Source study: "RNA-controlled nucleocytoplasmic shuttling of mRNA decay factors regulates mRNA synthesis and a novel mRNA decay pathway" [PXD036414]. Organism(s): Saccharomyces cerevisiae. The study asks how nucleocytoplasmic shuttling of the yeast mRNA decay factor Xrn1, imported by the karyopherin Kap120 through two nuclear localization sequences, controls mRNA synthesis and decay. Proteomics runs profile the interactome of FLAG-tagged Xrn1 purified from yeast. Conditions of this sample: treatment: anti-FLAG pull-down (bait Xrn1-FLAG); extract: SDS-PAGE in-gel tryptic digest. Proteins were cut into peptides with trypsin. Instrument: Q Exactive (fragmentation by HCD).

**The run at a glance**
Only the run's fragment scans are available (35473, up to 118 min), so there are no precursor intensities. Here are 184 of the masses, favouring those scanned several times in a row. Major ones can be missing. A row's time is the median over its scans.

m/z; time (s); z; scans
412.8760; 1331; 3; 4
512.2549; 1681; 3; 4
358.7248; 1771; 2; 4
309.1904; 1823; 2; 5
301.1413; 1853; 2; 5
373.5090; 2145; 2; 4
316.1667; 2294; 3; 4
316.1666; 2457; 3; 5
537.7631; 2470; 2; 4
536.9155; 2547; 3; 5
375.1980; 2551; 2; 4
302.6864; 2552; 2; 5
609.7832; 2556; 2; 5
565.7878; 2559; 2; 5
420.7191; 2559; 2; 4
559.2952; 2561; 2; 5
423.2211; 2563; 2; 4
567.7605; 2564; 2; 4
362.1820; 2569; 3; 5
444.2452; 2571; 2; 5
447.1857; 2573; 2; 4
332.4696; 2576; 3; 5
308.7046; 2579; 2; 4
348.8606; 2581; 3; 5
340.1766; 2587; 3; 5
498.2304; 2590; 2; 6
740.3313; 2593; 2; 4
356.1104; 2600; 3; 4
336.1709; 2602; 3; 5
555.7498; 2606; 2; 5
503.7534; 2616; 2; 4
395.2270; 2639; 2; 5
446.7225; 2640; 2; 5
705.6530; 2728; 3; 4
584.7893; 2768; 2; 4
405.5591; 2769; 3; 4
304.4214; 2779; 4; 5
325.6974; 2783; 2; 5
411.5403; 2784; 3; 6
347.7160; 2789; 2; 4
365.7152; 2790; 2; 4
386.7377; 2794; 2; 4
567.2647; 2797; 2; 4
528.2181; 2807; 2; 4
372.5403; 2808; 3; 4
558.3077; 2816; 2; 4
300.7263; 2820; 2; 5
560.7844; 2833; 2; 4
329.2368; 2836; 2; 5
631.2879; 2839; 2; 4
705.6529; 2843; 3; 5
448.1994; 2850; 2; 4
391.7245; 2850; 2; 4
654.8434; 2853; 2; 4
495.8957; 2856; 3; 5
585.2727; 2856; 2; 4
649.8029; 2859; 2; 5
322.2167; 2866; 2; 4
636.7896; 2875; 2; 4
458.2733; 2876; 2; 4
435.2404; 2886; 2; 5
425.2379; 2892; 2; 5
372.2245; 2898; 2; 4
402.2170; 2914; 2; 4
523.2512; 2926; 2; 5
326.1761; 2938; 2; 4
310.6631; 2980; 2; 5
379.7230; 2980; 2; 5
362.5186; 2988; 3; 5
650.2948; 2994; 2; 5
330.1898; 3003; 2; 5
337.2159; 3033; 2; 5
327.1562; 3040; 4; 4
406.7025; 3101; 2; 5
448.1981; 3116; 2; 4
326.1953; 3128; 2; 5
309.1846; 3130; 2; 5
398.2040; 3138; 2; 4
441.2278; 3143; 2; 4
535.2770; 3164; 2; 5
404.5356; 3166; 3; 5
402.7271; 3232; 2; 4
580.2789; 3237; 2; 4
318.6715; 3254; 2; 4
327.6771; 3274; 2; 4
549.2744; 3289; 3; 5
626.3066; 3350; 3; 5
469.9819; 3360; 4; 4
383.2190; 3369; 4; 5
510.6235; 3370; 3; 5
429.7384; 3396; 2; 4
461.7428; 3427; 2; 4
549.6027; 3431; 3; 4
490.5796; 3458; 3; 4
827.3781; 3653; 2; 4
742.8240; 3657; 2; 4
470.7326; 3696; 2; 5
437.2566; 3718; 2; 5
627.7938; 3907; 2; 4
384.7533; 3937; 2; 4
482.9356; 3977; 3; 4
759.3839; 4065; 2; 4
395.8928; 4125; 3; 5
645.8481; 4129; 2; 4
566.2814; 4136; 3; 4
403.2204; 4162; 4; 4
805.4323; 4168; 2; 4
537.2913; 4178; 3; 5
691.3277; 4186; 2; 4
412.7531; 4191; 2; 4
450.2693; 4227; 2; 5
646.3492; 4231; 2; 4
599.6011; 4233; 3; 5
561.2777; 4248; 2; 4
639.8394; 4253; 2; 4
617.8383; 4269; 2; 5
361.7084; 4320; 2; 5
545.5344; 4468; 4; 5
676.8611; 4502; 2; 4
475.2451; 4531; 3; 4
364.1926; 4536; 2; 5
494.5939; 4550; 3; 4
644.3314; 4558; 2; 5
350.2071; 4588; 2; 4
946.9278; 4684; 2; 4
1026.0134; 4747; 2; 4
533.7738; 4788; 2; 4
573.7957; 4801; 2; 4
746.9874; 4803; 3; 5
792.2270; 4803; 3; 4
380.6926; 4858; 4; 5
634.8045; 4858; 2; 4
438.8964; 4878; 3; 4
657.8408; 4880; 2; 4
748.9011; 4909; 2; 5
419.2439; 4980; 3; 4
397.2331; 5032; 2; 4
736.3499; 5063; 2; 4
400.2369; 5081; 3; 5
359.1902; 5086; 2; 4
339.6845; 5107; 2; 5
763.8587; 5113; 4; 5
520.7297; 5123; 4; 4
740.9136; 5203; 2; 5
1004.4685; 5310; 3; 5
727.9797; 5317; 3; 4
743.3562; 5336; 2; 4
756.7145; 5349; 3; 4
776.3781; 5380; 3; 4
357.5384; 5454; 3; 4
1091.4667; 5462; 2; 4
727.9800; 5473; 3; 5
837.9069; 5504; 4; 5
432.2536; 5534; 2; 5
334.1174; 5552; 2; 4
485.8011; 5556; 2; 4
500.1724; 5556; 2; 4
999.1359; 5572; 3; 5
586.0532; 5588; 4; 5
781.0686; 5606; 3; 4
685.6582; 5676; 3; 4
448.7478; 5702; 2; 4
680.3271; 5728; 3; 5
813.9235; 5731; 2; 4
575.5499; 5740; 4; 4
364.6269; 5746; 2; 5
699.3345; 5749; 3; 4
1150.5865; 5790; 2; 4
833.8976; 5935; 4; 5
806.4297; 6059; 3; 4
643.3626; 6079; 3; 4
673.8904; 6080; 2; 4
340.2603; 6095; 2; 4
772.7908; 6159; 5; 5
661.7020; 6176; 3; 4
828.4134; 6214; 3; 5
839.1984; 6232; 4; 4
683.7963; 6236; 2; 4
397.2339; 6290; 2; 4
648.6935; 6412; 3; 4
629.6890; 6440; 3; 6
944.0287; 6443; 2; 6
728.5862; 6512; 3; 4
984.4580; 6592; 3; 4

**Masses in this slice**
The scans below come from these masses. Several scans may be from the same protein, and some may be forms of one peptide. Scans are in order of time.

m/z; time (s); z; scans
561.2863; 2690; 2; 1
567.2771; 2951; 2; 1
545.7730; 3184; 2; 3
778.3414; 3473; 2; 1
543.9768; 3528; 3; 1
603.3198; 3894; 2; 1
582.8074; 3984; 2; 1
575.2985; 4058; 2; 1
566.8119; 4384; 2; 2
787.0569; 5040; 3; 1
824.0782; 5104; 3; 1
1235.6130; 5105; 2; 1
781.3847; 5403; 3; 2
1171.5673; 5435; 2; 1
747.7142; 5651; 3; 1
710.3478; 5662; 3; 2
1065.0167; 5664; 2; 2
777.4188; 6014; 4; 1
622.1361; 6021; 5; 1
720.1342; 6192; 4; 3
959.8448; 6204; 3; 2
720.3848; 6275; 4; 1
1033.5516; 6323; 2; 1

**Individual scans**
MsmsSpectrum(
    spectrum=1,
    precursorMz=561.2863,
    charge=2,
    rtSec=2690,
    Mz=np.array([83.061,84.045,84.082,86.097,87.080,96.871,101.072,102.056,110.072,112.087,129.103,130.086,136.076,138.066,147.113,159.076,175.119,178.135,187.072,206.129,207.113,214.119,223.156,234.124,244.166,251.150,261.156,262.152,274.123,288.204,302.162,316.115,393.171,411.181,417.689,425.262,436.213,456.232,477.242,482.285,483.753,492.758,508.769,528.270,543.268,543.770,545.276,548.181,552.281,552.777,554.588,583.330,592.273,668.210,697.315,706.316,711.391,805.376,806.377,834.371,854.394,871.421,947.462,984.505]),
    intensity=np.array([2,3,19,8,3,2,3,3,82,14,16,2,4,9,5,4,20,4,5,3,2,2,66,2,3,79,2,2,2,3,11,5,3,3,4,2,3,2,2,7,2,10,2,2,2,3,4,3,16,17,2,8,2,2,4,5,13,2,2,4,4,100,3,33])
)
Fragment assignments: imm Q-NH3 84.045, imm L/I 86.097, imm Q 101.072, imm H 110.072, imm R-NH3 112.087, int(TG) 159.076, y1 175.119, a2 223.156, b2 251.150, int(LC[Carbamidomethyl]) 274.123, y2 288.204, b3-H2O 393.171, b3 411.181, b7(2+) 417.689, y3 425.262, y7(2+) 436.213, y4 482.285, y8-H2O(2+) 483.753, y8(2+) 492.758, parent-H2O(2+) 552.281, parent-NH3(2+) 552.777, y5 583.330, b6 697.315, y6 711.391, a7 806.377, b7 834.371, y7-NH3 854.394, y7 871.421, b8 947.462, y8 984.505
Peptide: HLC[Carbamidomethyl]QTGHIR - 99%
Protein: Enhancer of mRNA-decapping protein 3 (EDC3, P39998)

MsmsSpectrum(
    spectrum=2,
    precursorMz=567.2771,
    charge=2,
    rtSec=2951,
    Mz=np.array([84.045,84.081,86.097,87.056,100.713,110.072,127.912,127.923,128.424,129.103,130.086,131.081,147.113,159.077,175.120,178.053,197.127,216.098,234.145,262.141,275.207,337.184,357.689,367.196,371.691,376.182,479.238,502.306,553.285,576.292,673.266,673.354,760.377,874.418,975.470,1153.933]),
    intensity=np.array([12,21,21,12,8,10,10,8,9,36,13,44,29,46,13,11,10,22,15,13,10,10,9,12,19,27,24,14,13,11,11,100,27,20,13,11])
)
Fragment assignments: imm K-NH3 84.081, imm L/I 86.097, imm N 87.056, y1-H2O 129.103, y1-NH3 130.086, a2 131.081, y1 147.113, b2 159.077, int(TN) 216.098, y2 262.141, y6(2+) 337.184, y7-H2O(2+) 371.691, y3 376.182, y9-H2O(2+) 479.238, y5 576.292, y6 673.354, y7 760.377, y8 874.418, y9 975.470
Peptide: SATNSPSINDK - 99%
Protein: Enhancer of mRNA-decapping protein 3 (EDC3, P39998)

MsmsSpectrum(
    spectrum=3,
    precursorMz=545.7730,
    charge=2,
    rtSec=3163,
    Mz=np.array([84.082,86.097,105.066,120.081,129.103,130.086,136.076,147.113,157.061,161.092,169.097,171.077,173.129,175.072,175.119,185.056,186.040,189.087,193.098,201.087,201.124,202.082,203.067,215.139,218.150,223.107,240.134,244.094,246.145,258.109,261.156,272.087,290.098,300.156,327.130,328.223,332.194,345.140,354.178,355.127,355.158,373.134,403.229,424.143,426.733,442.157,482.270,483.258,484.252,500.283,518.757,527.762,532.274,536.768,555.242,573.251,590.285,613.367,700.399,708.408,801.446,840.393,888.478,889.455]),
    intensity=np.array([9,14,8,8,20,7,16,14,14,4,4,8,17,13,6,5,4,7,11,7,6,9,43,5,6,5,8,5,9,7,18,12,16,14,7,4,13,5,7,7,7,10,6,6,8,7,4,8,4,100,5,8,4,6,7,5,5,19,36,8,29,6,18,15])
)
Fragment assignments: imm K-NH3 84.082, imm L/I 86.097, y1-H2O 129.103, y1-NH3 130.086, y1 147.113, int(ST-CO) 161.092, int(PA) 169.097, int(ST-H2O) 171.077, int(SL-CO) 173.129, a2 175.072, b2-H2O 185.056, b2-NH3 186.040, int(ST) 189.087, int(SL) 201.124, b2 203.067, int(PAA) 240.134, y2 261.156, b3-H2O 272.087, b3 290.098, y3 332.194, int(PAAN) 354.178, b4-H2O 373.134, y4 403.229, y5-NH3 483.258, y5 500.283, parent-H2O(2+) 536.768, b6-H2O 573.251, y6 613.367, y7 700.399, y8 801.446, y9 888.478
Peptide: SN[Deamidated]STSLPAANK - 90%
Protein: Enhancer of mRNA-decapping protein 3 (EDC3, P39998)

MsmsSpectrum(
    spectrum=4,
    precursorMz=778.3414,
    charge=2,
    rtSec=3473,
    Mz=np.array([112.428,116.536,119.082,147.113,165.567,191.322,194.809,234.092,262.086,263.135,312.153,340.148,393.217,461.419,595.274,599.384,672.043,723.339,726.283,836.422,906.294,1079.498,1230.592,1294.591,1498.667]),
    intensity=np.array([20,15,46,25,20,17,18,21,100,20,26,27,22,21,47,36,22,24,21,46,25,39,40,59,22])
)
Fragment assignments: y1 147.113, a2 234.092, b2 262.086, y3 393.217, y5 595.274, y6 723.339, y7 836.422, y9 1079.498, y11-CH4SO 1230.592, y11 1294.591
Peptide: TC[Carbamidomethyl]SQNELQDSM[Oxidation]VK - 99%
Protein: Enhancer of mRNA-decapping protein 3 (EDC3, P39998)

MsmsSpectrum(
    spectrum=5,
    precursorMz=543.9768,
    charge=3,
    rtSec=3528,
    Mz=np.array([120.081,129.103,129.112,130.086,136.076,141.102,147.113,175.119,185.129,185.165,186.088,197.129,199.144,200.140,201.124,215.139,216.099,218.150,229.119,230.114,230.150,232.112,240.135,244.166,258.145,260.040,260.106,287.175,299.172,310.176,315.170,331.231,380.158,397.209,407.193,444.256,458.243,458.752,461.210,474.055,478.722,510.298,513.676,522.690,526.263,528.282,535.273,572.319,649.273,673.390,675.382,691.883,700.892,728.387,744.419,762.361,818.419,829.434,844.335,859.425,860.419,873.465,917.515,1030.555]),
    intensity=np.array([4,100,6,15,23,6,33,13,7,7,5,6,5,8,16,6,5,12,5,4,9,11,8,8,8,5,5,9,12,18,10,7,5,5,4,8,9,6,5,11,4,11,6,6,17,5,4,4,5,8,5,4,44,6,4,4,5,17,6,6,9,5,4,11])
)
Fragment assignments: y1-H2O 129.103, y1-NH3 130.086, y1 147.113, y2-H2O 200.140, y2-NH3 201.124, y2 218.150, b2 230.150, int(GTV-H2O) 240.135, int(GTV) 258.145, b3 287.175, y3 331.231, y8(2+) 458.752, y14(3+) 510.298, y10(2+) 572.319, y6 673.390, y13-H2O(2+) 691.883, y13(2+) 700.892, b8 829.434, y9 1030.555
Peptide: TKGTVINDKDQVLAK - 99%
Protein: Enhancer of mRNA-decapping protein 3 (EDC3, P39998)

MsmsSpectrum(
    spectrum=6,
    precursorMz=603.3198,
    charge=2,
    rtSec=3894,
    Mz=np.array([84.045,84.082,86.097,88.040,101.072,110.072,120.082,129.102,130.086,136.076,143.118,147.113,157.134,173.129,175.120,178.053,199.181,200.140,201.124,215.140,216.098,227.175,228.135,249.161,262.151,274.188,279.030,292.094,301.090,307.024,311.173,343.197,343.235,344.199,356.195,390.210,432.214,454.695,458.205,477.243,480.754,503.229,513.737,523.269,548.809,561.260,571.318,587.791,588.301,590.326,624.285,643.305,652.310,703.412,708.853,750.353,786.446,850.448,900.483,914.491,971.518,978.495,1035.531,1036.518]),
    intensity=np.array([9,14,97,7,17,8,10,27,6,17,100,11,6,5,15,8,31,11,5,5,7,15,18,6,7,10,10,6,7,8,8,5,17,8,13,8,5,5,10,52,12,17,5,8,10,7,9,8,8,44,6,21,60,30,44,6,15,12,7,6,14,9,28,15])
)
Fragment assignments: imm Q-NH3 84.045, imm L/I 86.097, imm Q 101.072, a1 143.118, int(IS-CO) 173.129, y1 175.120, int(II-CO) 199.181, a2 200.140, int(IS) 201.124, int(SQ) 216.098, int(II) 227.175, b2 228.135, y2 262.151, b3 356.195, y3 390.210, y4 477.243, y8-H2O(2+) 480.754, b4 503.229, parent-CH4SO(2+) 571.318, y5 590.326, y6 703.412, y7-CH4SO 786.446, y7 850.448, y8 978.495, y9 1035.531
Peptide: [Carbamidomethyl]-LGQM[Oxidation]IISQSR - 90%
Protein: Enhancer of mRNA-decapping protein 3 (EDC3, P39998)

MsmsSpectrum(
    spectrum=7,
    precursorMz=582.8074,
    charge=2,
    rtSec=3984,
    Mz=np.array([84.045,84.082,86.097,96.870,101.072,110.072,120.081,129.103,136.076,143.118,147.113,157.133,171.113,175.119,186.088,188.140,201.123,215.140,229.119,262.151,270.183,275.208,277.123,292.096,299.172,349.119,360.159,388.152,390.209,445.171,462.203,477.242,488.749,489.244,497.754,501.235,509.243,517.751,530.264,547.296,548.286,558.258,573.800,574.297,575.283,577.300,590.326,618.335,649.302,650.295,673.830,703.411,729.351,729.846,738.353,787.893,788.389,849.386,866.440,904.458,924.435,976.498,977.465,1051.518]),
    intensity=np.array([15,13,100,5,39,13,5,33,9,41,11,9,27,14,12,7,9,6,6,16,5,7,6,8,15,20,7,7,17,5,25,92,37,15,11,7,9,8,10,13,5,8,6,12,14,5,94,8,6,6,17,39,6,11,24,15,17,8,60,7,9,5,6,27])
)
Relative to scan 6, the neutral mass is about 41.02 Da lighter. Shared peaks include that scan's y1, y2, y3, y4, y5 and y6. Moved by the same mass: scan 6's b4 to 462.203.
Fragment assignments: imm Q-NH3 84.045, imm L/I 86.097, imm Q 101.072, a2 143.118, b2 171.113, y1 175.119, int(GQ) 186.088, int(IS) 201.123, y2 262.151, int(M[Dioxidation]I) 277.123, int(QM[Dioxidation]) 292.096, b3 299.172, int(GQM[Dioxidation]) 349.119, y3 390.209, b4-NH3 445.171, b4 462.203, y4 477.242, y8-H2O(2+) 488.749, y8-NH3(2+) 489.244, y8(2+) 497.754, y9-NH3(2+) 517.751, b5-NH3 558.258, parent-H2O(2+) 573.800, parent-NH3(2+) 574.297, b5 575.283, y5 590.326, y6 703.411, y7 866.440, y8-H2O 976.498, y8-NH3 977.465, y9 1051.518
Peptide: LGQM[Dioxidation]IISQSR - 90%
Protein: Enhancer of mRNA-decapping protein 3 (EDC3, P39998)

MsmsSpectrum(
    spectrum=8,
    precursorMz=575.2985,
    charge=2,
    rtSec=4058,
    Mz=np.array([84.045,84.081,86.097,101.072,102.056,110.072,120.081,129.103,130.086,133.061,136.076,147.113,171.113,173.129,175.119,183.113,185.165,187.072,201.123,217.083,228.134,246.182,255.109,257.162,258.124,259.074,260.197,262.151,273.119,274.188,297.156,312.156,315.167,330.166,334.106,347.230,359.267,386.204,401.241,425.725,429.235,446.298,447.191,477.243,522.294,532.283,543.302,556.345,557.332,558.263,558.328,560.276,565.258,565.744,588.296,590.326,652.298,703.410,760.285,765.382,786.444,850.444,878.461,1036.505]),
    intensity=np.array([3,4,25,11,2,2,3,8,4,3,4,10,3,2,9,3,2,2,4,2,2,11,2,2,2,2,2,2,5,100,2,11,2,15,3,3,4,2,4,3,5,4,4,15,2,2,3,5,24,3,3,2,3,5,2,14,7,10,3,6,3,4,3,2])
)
Compared with scan 6, this peptide measures about 56.04 Da lighter. Recurring here: scan 6's y1, y2, y4, y5, y6 and y7. Shifted by that mass: that scan's b4 to 447.191.
Fragment assignments: imm Q-NH3 84.045, imm L/I 86.097, imm Q 101.072, b2 171.113, y1 175.119, y2 262.151, int(GQ[Deamidated]M[Oxidation]) 334.106, y7(2+) 425.725, b4 447.191, y4 477.243, a5 532.283, parent-CH4SO(2+) 543.302, b5 560.276, y5 590.326, y6 703.410, y7-CH4SO 786.444, y7 850.444, y9 1036.505
Peptide: LGQ[Deamidated]M[Oxidation]IISQSR - 99%
Protein: Enhancer of mRNA-decapping protein 3 (EDC3, P39998)

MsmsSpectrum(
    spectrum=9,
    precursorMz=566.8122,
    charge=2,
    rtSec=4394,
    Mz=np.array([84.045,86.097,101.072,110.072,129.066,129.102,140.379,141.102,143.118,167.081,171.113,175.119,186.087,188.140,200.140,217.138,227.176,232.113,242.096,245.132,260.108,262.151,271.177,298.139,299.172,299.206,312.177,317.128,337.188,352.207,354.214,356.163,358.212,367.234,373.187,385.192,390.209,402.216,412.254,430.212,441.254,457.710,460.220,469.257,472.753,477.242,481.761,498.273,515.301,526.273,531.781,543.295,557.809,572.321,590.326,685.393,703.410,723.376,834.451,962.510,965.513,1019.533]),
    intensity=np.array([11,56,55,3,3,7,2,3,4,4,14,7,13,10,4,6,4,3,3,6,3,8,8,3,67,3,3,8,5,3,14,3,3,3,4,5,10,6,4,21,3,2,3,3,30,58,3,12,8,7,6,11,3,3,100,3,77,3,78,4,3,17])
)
Relative to scan 7, the neutral mass is about 31.99 Da lighter. Recurring here: that scan's b2, b3, y1, y2, y3, y4, y5 and y6. Moved by the same mass, divided by the ion's charge: scan 7's b4 to 430.212, b5 to 543.295, y7 to 834.451, y8(2+) to 481.761, y9 to 1019.533.
Fragment assignments: imm Q-NH3 84.045, imm L/I 86.097, imm Q 101.072, a2 143.118, b2 171.113, y1 175.119, int(GQ) 186.087, int(MI-CO) 217.138, int(II) 227.176, int(QM-CO) 232.113, int(MI) 245.132, int(QM) 260.108, y2 262.151, a3 271.177, b3 299.172, int(GQM) 317.128, y6(2+) 352.207, y3-NH3 373.187, y3 390.209, a4 402.216, b4 430.212, y4-NH3 460.220, y8-H2O(2+) 472.753, y4 477.242, y8(2+) 481.761, a5 515.301, b5-NH3 526.273, b5 543.295, parent-H2O(2+) 557.809, y5-H2O 572.321, y5 590.326, y6-H2O 685.393, y6 703.410, y7 834.451, y8 962.510, y9 1019.533
Peptide: LGQMIISQSR - 99%
Protein: Enhancer of mRNA-decapping protein 3 (EDC3, P39998)

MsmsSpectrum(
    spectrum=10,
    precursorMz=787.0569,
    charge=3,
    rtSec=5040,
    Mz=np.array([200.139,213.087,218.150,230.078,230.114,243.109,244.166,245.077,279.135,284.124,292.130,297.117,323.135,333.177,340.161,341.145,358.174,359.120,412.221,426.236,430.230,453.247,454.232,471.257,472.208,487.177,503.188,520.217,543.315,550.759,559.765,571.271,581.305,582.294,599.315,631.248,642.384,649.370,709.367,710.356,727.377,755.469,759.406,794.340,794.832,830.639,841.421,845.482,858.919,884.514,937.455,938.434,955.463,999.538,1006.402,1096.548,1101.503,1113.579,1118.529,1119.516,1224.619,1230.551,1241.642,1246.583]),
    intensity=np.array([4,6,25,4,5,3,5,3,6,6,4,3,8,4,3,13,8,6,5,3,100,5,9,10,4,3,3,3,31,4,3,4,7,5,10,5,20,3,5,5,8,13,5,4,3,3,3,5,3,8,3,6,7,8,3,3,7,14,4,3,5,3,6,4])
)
Fragment assignments: y2-H2O 200.139, b2-NH3 213.087, y2 218.150, int(ND) 230.078, b2 230.114, int(QN) 243.109, int(DE) 245.077, int(PDA) 284.124, int(YQ) 292.130, y3 333.177, b3-H2O 340.161, b3-NH3 341.145, b3 358.174, int(NDE) 359.120, y4-H2O 412.221, y4 430.230, b4-H2O 453.247, b4-NH3 454.232, b4 471.257, int(NDEL) 472.208, int(QNDE) 487.177, int(QNNY) 520.217, y5 543.315, b5-H2O 581.305, b5-NH3 582.294, b5 599.315, y6 642.384, b6-H2O 709.367, b6 727.377, y7 755.469, b7 841.421, y8 884.514, b8-H2O 937.455, b8-NH3 938.434, b8 955.463, y9 999.538, y10-NH3 1096.548, b9-NH3 1101.503, y10 1113.579, b9 1118.529, y11-NH3 1224.619, y11 1241.642, b10 1246.583
Peptide: QTQLQQNNYQNDELVIPDAK - 99%
Protein: Enhancer of mRNA-decapping protein 3 (EDC3, P39998)

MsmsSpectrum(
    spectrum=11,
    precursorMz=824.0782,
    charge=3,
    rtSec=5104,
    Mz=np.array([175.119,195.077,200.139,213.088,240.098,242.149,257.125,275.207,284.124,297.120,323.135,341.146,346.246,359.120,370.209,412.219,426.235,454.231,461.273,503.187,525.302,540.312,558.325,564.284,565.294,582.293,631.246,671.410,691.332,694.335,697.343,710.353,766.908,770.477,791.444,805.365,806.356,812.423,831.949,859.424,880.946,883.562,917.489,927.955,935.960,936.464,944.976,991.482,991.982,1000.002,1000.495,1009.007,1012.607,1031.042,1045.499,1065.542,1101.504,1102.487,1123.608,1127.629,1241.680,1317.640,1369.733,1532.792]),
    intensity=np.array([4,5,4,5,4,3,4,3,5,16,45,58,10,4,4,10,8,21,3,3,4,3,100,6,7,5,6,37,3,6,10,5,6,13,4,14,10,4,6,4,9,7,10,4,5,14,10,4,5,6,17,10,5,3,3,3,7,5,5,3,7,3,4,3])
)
Fragment assignments: b2-H2O 195.077, int(AK) 200.139, b2 213.088, int(QL) 242.149, int(QQ) 257.125, y2 275.207, int(PDA) 284.124, b3-H2O 323.135, b3 341.146, y3 346.246, int(NDE) 359.120, int(QLQ) 370.209, int(PDAK) 412.219, a4 426.235, b4 454.231, y4 461.273, y5-H2O 540.312, y5 558.325, b5-H2O 564.284, b5 582.293, y6 671.410, b6 710.353, y13(2+) 766.908, y7 770.477, y15(2+) 880.946, y8 883.562, y16-NH3(2+) 936.464, y16(2+) 944.976, y17-H2O(2+) 1000.002, y17-NH3(2+) 1000.495, y17(2+) 1009.007, y9 1012.607, y18(2+) 1065.542, b9 1101.504, y10 1127.629, y11 1241.680, y12 1369.733, y13 1532.792
Peptide: [Gln->pyro-Glu]-QTQLQQNNYQNDELVIPDAKK - 99%
Protein: Enhancer of mRNA-decapping protein 3 (EDC3, P39998)

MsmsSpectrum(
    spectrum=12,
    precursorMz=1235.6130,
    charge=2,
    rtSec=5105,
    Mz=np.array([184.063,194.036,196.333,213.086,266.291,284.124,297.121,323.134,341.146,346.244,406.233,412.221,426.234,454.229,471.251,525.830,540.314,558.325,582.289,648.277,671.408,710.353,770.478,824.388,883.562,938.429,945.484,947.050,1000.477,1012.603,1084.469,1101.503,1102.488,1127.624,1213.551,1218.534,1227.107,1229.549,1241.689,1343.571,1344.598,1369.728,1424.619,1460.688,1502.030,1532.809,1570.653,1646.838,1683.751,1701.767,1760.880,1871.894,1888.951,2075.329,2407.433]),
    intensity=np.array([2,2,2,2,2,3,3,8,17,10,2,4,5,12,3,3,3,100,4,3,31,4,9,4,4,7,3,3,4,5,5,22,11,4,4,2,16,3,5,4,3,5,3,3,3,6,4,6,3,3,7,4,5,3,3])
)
Same neutral mass as scan 11, in a different charge state and at about the same time. Recurring here: that scan's y6, y7, y8, y9, y10, y11, y12 and y13.
Fragment assignments: b2 213.086, int(PDA) 284.124, b3-H2O 323.134, b3 341.146, y3 346.244, int(PDAK) 412.221, a4 426.234, b4 454.229, y5-H2O 540.314, y5 558.325, b5 582.289, y6 671.408, b6 710.353, y7 770.478, b7 824.388, y8 883.562, b8 938.429, y17-NH3(2+) 1000.477, y9 1012.603, b9-NH3 1084.469, b9 1101.503, y10 1127.624, parent-NH3(2+) 1227.107, b10 1229.549, y11 1241.689, y12 1369.728, y13 1532.809, b13-NH3 1570.653, y14 1646.838, y15 1760.880, y16-NH3 1871.894, y16 1888.951
Peptide: [Gln->pyro-Glu]-QTQLQQNNYQNDELVIPDAKK - 99%
Protein: Enhancer of mRNA-decapping protein 3 (EDC3, P39998)

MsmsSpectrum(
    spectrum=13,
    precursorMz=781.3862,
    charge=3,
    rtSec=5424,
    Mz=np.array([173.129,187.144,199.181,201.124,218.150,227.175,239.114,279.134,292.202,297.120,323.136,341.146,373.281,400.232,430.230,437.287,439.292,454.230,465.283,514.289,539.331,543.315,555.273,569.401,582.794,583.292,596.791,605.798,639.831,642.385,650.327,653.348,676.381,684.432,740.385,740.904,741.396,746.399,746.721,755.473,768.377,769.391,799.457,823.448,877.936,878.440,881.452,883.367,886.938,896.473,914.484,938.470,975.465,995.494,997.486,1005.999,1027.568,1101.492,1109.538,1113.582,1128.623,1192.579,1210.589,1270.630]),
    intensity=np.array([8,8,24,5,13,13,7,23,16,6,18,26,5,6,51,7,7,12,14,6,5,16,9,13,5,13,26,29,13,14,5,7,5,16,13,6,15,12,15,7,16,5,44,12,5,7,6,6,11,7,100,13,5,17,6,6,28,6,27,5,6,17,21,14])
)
Compared with scan 10, this peptide measures about 17.01 Da lighter. Shared peaks include that scan's y2, y4, y5, y6, y7 and y10. Moved by the same mass: that scan's b9 to 1101.492.
Fragment assignments: y2-NH3 201.124, y2 218.150, b3-H2O 323.136, b3 341.146, y4 430.230, b4 454.230, y5 543.315, y6 642.385, y7 755.473, b9 1101.492, y10 1113.582
Peptide: [Gln->pyro-Glu]-QTQLQQNNYQNDELVIPDAK - 90%
Protein: Enhancer of mRNA-decapping protein 3 (EDC3, P39998)

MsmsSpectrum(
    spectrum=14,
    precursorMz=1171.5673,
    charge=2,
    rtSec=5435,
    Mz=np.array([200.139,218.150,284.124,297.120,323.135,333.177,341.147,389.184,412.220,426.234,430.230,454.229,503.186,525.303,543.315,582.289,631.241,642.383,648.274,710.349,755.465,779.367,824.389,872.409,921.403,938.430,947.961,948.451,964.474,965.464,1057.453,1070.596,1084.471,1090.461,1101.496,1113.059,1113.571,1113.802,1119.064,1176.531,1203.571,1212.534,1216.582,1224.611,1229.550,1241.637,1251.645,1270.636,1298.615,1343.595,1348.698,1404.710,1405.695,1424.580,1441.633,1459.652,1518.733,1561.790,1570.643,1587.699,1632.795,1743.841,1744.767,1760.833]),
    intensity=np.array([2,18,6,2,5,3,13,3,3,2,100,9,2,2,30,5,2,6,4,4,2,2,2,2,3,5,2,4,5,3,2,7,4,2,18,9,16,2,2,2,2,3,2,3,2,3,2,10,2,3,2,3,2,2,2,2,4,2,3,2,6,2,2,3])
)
The same neutral mass as scan 13, at another charge and at about the same time. Shared peaks include that scan's b4, b9, y2, y4, y5, y6, y7 and y10.
Fragment assignments: y2-H2O 200.139, y2 218.150, int(PDA) 284.124, b3-H2O 323.135, y3 333.177, b3 341.147, y4-H2O 412.220, a4 426.234, y4 430.230, b4 454.229, y5-H2O 525.303, y5 543.315, b5 582.289, y6 642.383, b6 710.349, y7 755.465, b7 824.389, y15-NH3(2+) 872.409, b8-NH3 921.403, b8 938.430, b9-NH3 1084.471, b9 1101.496, y10 1113.571, b10-NH3 1212.534, y11-NH3 1224.611, b10 1229.550, y11 1241.637, b11 1343.595, y12 1404.710, y13 1518.733, b13-NH3 1570.643, y14 1632.795, y15-NH3 1743.841, y15 1760.833
Peptide: [Gln->pyro-Glu]-QTQLQQNNYQNDELVIPDAK - 99%
Protein: Enhancer of mRNA-decapping protein 3 (EDC3, P39998)

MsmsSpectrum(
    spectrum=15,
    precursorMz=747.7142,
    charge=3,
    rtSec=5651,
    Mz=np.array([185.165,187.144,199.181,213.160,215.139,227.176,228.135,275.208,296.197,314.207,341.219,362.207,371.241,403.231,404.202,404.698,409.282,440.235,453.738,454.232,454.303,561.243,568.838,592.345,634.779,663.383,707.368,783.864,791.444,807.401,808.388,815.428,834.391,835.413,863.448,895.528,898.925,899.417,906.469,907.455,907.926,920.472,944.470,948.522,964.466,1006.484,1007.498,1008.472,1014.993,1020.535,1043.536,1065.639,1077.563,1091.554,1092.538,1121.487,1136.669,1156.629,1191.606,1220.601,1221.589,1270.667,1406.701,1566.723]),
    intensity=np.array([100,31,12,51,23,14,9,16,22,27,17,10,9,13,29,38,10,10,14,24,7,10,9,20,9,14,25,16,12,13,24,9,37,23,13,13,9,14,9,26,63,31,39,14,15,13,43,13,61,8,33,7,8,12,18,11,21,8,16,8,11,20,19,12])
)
Fragment assignments: a2 185.165, int(IT-CO) 187.144, b2 213.160, int(IT) 215.139, y2 275.208, b3-H2O 296.197, b3 314.207, int(TLF) 362.207, b4-H2O 409.282, y5 592.345, y13(2+) 783.864, y14(2+) 834.391, y15-H2O(2+) 898.925, y15-NH3(2+) 899.417, y15(2+) 907.926, y8 948.522, y16(2+) 964.466, y17-NH3(2+) 1006.484, y17(2+) 1014.993, y9 1077.563, y10 1191.606, b12 1406.701, y13 1566.723
Peptide: VITLFTC[Carbamidomethyl]SQNELQDSMVKK - 99%
Protein: Enhancer of mRNA-decapping protein 3 (EDC3, P39998)

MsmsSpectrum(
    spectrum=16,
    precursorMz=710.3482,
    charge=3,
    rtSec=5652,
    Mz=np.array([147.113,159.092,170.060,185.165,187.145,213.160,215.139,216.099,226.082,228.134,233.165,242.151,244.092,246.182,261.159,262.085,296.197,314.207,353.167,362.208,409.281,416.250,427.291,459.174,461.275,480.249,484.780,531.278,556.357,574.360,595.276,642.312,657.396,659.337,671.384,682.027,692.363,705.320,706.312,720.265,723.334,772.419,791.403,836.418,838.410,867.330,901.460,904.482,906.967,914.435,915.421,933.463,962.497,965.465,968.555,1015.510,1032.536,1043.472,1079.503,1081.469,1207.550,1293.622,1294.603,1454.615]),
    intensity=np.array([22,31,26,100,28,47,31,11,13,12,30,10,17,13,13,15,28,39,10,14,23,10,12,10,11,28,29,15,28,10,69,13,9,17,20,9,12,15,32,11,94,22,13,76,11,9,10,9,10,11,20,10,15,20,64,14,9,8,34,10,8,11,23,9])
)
Relative to scan 4, the neutral mass is about 573.35 Da heavier. The peaks in common include scan 4's y1, y5, y6, y7, y9 and y11.
Fragment assignments: y1 147.113, a2 185.165, int(IT-CO) 187.145, b2 213.160, int(IT) 215.139, int(SQ) 216.099, int(NE-H2O) 226.082, int(LF-CO) 233.165, int(LQ) 242.151, int(NE) 244.092, y2 246.182, int(LF) 261.159, int(TC[Carbamidomethyl]) 262.085, b3-H2O 296.197, b3 314.207, y6-H2O(2+) 353.167, int(TLF) 362.208, b4-H2O 409.281, y4-CH4SO 416.250, b4 427.291, y4 480.249, y5-CH4SO 531.278, b5-H2O 556.357, b5 574.360, y5 595.276, b6-H2O 657.396, y6-CH4SO 659.337, y6-H2O 705.320, y6-NH3 706.312, y6 723.334, y7-CH4SO 772.419, y7 836.418, y8-CH4SO 901.460, y8 965.465, y9-CH4SO 1015.510, y9 1079.503, y10 1207.550, b11 1293.622, y11 1294.603, y12 1454.615
Peptide: VITLFTC[Carbamidomethyl]SQNELQDSM[Oxidation]VK - 99%
Protein: Enhancer of mRNA-decapping protein 3 (EDC3, P39998)

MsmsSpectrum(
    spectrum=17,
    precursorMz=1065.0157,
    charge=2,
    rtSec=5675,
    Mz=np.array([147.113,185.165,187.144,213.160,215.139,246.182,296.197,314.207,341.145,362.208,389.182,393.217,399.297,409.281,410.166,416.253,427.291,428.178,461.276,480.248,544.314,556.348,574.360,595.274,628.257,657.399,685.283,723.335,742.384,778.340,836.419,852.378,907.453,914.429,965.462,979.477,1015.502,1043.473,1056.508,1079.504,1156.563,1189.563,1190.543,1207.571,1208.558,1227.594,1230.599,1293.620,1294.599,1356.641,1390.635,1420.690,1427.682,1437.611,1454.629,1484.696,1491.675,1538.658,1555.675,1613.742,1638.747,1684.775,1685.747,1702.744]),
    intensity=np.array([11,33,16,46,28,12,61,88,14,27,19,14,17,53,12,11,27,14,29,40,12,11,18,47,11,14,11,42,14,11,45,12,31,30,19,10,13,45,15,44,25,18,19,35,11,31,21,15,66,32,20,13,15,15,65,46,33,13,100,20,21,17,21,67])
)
Same neutral mass as scan 16, in a different charge state and at about the same time. Recurring here: that scan's y5, y6, y7, y8, y9, y10, y11 and y12.
Fragment assignments: y1 147.113, a2 185.165, int(IT-CO) 187.144, b2 213.160, int(IT) 215.139, y2 246.182, b3-H2O 296.197, b3 314.207, int(TLF) 362.208, y3 393.217, a4 399.297, b4-H2O 409.281, y4-CH4SO 416.253, b4 427.291, y4 480.248, b5-H2O 556.348, b5 574.360, y5 595.274, b6-H2O 657.399, y6 723.335, y13(2+) 778.340, y7 836.419, y8 965.462, y9-CH4SO 1015.502, parent-NH3(2+) 1056.508, y9 1079.504, y10-H2O 1189.563, y10-NH3 1190.543, y10 1207.571, y11-CH4SO 1230.599, b11 1293.620, y11 1294.599, y12-CH4SO 1390.635, y12-NH3 1437.611, y12 1454.629, y13-CH4SO 1491.675, y13-NH3 1538.658, y13 1555.675, y14-CH4SO 1638.747, y14 1702.744
Peptide: VITLFTC[Carbamidomethyl]SQNELQDSM[Oxidation]VK - 99%
Protein: Enhancer of mRNA-decapping protein 3 (EDC3, P39998)

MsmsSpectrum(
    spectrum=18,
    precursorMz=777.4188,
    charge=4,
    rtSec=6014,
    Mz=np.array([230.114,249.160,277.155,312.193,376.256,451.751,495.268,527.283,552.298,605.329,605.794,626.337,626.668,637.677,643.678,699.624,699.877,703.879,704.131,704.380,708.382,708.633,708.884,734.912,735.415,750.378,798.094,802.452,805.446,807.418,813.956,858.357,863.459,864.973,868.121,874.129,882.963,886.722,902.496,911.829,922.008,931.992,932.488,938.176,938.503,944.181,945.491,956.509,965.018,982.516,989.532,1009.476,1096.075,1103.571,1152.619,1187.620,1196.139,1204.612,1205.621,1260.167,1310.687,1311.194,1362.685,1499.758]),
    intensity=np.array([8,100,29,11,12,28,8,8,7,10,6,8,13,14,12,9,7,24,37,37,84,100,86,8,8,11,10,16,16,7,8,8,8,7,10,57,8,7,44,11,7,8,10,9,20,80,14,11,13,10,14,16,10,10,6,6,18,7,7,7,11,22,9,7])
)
Fragment assignments: int(TQ) 230.114, a2 249.160, b2 277.155, int(PIT) 312.193, y3 376.256, y8(2+) 451.751, y9(2+) 495.268, int(PITQS) 527.283, y10(2+) 552.298, y5 605.329, y26(4+) 708.382, y26(4+) isotope 708.633, y26(4+) 2nd isotope 708.884, y14(2+) 750.378, y7 805.446, y16(2+) 863.459, y24(3+) 874.129, y8 902.496, y25(3+) 911.829, y17(2+) 931.992, y17(2+) isotope 932.488, y26(3+) 944.181, y18(2+) 982.516, y9 989.532, y20(2+) 1096.075, y10 1103.571, y21(2+) 1152.619, y22-NH3(2+) 1187.620, y22(2+) 1196.139, y11 1204.612, y11 isotope 1205.621, y23(2+) 1260.167, y24(2+) 1310.687, y24(2+) isotope 1311.194, y13 1362.685, y14 1499.758
Peptide: YLPITQSLNITHLIHSATNSPSINDKTK - 99%
Protein: Enhancer of mRNA-decapping protein 3 (EDC3, P39998)

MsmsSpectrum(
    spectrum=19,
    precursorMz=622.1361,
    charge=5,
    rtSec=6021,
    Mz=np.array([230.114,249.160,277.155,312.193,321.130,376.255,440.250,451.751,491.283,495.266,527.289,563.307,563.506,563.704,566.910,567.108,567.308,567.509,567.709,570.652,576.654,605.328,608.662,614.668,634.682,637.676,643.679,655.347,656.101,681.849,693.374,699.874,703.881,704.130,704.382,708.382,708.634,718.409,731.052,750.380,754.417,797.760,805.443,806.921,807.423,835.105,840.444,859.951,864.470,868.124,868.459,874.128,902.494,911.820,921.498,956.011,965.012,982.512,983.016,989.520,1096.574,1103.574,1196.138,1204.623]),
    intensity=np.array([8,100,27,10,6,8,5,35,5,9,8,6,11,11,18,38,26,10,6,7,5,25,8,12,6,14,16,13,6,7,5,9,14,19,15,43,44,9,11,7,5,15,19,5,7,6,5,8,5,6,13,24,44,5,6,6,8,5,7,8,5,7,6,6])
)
Same neutral mass as scan 18, at another charge and at about the same time. Shared peaks include that scan's y9(2+), y10, y11, y14(2+), y18(2+), y22(2+), y24(3+) and y25(3+).
Fragment assignments: int(TQ) 230.114, a2 249.160, b2 277.155, int(PIT) 312.193, y3 376.255, int(PITQ) 440.250, y8(2+) 451.751, y4 491.283, y9(2+) 495.266, y26(5+) 566.910, y26(5+) isotope 567.108, y26(5+) 2nd isotope 567.308, y26(5+) 3rd isotope 567.509, y5 605.328, y18(3+) 655.347, y13(2+) 681.849, y6 718.409, y20(3+) 731.052, y14(2+) 750.380, y22(3+) 797.760, y7 805.443, y15(2+) 806.921, y15(2+) isotope 807.423, y23(3+) 840.444, b15-NH3(2+) 864.470, y24(3+) 874.128, y8 902.494, y25(3+) 911.820, y18(2+) 982.512, y18(2+) isotope 983.016, y9 989.520, y10 1103.574, y22(2+) 1196.138, y11 1204.623
Peptide: YLPITQSLNITHLIHSATNSPSINDKTK - 99%
Protein: Enhancer of mRNA-decapping protein 3 (EDC3, P39998)

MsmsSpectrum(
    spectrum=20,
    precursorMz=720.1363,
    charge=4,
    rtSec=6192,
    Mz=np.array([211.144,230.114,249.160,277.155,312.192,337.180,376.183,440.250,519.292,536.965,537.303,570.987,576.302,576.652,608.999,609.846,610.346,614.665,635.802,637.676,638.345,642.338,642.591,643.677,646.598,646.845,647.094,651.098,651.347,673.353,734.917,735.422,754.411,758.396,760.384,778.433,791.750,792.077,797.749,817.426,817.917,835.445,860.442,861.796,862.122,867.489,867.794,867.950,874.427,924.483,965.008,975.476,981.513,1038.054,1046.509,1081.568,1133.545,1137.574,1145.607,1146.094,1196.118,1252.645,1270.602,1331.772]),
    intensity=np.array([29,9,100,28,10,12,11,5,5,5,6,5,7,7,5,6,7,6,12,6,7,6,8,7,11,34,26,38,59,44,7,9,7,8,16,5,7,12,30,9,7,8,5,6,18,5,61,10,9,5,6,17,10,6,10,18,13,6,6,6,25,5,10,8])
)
Compared with scan 19, the neutral mass is about 229.13 Da lighter. Recurring here: scan 19's b2. Shifted by that mass, divided by the ion's charge: that scan's y7 to 576.302 (y5 here), y8 to 673.353 (y6 here), y8(2+) to 337.180 (y6(2+) here), y9 to 760.384 (y7 here), y10 to 874.427 (y8 here).
Fragment assignments: int(LP) 211.144, int(TQ) 230.114, a2 249.160, b2 277.155, int(PIT) 312.192, y6(2+) 337.180, y3 376.183, int(PITQ) 440.250, y5 576.302, y12(2+) 635.802, y24(4+) 651.098, y24(4+) isotope 651.347, y6 673.353, y7 760.384, y22(3+) 797.749, y15(2+) 817.426, y23(3+) 835.445, y24(3+) 867.794, y16(2+) 867.950, y8 874.427, y17(2+) 924.483, y9 975.476, y18(2+) 981.513, y19(2+) 1038.054, y10 1046.509, y20(2+) 1081.568, y11 1133.545, y21(2+) 1145.607, y22(2+) 1196.118, y12 1270.602
Peptide: YLPITQSLNITHLIHSATNSPSINDK - 99%
Protein: Enhancer of mRNA-decapping protein 3 (EDC3, P39998)

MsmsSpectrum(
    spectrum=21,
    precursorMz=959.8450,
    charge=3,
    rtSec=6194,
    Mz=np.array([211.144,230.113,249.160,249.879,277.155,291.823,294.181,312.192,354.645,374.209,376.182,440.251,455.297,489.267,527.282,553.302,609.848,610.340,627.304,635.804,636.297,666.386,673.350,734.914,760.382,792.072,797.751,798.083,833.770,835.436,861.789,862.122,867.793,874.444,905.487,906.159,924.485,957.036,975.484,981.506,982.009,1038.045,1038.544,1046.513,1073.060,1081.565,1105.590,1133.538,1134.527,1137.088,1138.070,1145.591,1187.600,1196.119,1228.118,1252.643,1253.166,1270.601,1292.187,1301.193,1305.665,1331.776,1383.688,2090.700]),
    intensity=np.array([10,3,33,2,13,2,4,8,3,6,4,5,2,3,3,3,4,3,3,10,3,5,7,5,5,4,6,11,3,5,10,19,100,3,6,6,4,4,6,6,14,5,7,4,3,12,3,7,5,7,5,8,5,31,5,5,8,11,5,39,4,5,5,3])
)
The same neutral mass as scan 20, in a different charge state and at about the same time. Shared peaks include that scan's y17(2+), y18(2+), y19(2+), y20(2+), y21(2+), y22(2+), y23(3+) and y24(3+).
Fragment assignments: int(LP) 211.144, int(TQ) 230.113, a2 249.160, b2 277.155, int(PIT-H2O) 294.181, int(PIT) 312.192, b3 374.209, y3 376.182, int(PITQ) 440.251, y4 489.267, int(PITQS) 527.282, y12(2+) 635.804, y6 673.350, y7 760.382, y23(3+) 835.436, y24(3+) 867.793, y25(3+) 905.487, y17(2+) 924.485, y9 975.484, y18(2+) 981.506, y18(2+) isotope 982.009, y19(2+) 1038.045, y19(2+) isotope 1038.544, y10 1046.513, y20-NH3(2+) 1073.060, y20(2+) 1081.565, y11 1133.538, y21-NH3(2+) 1137.088, y21(2+) 1145.591, y22-NH3(2+) 1187.600, y22(2+) 1196.119, y12 1270.601, y24-H2O(2+) 1292.187, y24(2+) 1301.193, y13 1383.688
Peptide: YLPITQSLNITHLIHSATNSPSINDK - 99%
Protein: Enhancer of mRNA-decapping protein 3 (EDC3, P39998)

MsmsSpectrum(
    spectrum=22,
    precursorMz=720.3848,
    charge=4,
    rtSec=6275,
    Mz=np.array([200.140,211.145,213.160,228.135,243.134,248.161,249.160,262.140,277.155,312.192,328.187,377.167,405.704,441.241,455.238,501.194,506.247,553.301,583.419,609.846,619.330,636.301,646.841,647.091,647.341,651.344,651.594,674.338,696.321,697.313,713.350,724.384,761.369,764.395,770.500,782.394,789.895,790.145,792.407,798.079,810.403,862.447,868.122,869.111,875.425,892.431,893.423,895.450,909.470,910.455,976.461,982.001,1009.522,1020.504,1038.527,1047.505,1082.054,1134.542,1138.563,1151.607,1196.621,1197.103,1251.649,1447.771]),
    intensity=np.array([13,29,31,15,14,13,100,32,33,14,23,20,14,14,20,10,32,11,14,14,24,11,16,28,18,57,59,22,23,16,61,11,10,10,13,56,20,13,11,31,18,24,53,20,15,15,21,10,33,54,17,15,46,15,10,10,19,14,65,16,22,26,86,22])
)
Relative to scan 20, the neutral mass is about 0.99 Da heavier. Recurring here: scan 20's b2. Shifted by that mass: that scan's y3 to 377.167, y6 to 674.338, y7 to 761.369, y8 to 875.425, y9 to 976.461.
Fragment assignments: a2 249.160, y2 262.140, b2 277.155, int(PIT) 312.192, y3 377.167, y12(2+) 636.301, y24(4+) 651.344, y24(4+) isotope 651.594, y6 674.338, y7 761.369, y21(3+) 764.395, y22(3+) 798.079, y24(3+) 868.122, y8 875.425, y9 976.461, y18(2+) 982.001, y19(2+) 1038.527, y10 1047.505, y20(2+) 1082.054, y11 1134.542, b21(2+) 1151.607, y22(2+) 1196.621, b23(2+) 1251.649
Peptide: YLPITQSLNITHLIHSATNSPSIN[Deamidated]DK - 90%
Protein: Enhancer of mRNA-decapping protein 3 (EDC3, P39998)

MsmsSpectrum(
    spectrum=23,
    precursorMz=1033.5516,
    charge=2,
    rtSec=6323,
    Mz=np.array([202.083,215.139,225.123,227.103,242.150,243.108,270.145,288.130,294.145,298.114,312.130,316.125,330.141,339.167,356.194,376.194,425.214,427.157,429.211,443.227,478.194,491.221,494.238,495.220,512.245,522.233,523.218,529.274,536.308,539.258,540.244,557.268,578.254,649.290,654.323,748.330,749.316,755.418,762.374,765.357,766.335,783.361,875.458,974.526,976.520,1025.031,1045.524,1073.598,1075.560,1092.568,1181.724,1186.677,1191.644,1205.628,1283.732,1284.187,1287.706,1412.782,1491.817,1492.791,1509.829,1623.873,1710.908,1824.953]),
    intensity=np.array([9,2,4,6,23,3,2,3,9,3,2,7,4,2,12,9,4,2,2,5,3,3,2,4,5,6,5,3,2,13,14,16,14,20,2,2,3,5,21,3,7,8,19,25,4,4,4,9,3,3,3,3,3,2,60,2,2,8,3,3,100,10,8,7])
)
Fragment assignments: int(NS) 202.083, b2-NH3 225.123, int(PE) 227.103, b2 242.150, int(QN) 243.108, int(NSN-H2O) 298.114, int(QNS-H2O) 312.130, int(NSN) 316.125, int(QNS) 330.141, b3-NH3 339.167, b3 356.194, y3 376.194, b4-H2O 425.214, b4 443.227, y4 491.221, a5 529.274, int(PEPLV) 536.308, b5-H2O 539.258, b5-NH3 540.244, b5 557.268, y5 578.254, y6 649.290, b6 654.323, y14(2+) 755.418, y7 762.374, b7-H2O 765.357, b7-NH3 766.335, b7 783.361, y8 875.458, y9 974.526, parent-NH3(2+) 1025.031, y10 1073.598, b10 1092.568, y11 1186.677, b11 1191.644, y12 1283.732, b12-NH3 1287.706, y13 1412.782, y14-H2O 1491.817, y14-NH3 1492.791, y14 1509.829, y15 1623.873, y16 1710.908, y17 1824.953
Peptide: LQNSNPEPLVVILASDSNR - 99%
Protein: Enhancer of mRNA-decapping protein 3 (EDC3, P39998)

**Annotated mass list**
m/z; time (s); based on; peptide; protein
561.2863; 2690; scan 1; HLC[Carbamidomethyl]QTGHIR; EDC3
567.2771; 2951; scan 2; SATNSPSINDK; EDC3
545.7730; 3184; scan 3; SN[Deamidated]STSLPAANK; EDC3
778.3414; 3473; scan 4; TC[Carbamidomethyl]SQNELQDSM[Oxidation]VK; EDC3
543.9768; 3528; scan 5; TKGTVINDKDQVLAK; EDC3
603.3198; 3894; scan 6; [Carbamidomethyl]-LGQM[Oxidation]IISQSR; EDC3
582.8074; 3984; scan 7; LGQM[Dioxidation]IISQSR; EDC3
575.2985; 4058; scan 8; LGQ[Deamidated]M[Oxidation]IISQSR; EDC3
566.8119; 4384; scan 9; LGQMIISQSR; EDC3
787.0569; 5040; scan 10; QTQLQQNNYQNDELVIPDAK; EDC3
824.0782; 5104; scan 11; [Gln->pyro-Glu]-QTQLQQNNYQNDELVIPDAKK; EDC3
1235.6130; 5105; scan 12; [Gln->pyro-Glu]-QTQLQQNNYQNDELVIPDAKK; EDC3
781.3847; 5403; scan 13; [Gln->pyro-Glu]-QTQLQQNNYQNDELVIPDAK; EDC3
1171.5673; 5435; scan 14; [Gln->pyro-Glu]-QTQLQQNNYQNDELVIPDAK; EDC3
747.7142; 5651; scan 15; VITLFTC[Carbamidomethyl]SQNELQDSMVKK; EDC3
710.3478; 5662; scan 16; VITLFTC[Carbamidomethyl]SQNELQDSM[Oxidation]VK; EDC3
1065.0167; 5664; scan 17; VITLFTC[Carbamidomethyl]SQNELQDSM[Oxidation]VK; EDC3
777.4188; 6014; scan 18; YLPITQSLNITHLIHSATNSPSINDKTK; EDC3
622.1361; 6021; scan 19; YLPITQSLNITHLIHSATNSPSINDKTK; EDC3
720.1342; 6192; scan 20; YLPITQSLNITHLIHSATNSPSINDK; EDC3
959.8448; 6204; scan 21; YLPITQSLNITHLIHSATNSPSINDK; EDC3
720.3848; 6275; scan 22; YLPITQSLNITHLIHSATNSPSIN[Deamidated]DK; EDC3
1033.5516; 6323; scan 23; LQNSNPEPLVVILASDSNR; EDC3

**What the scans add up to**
- Scans 1, 2, 3, 4, 5, 6, 7, 8, 9, 10, 11, 12, 13, 14, 15, 16, 17, 18, 19, 20, 21, 22 and 23: 13 peptides of Enhancer of mRNA-decapping protein 3 (EDC3, P39998). These scans cover residues 142-162, 208-269, 332-350 and 361-388 of its 551 residues.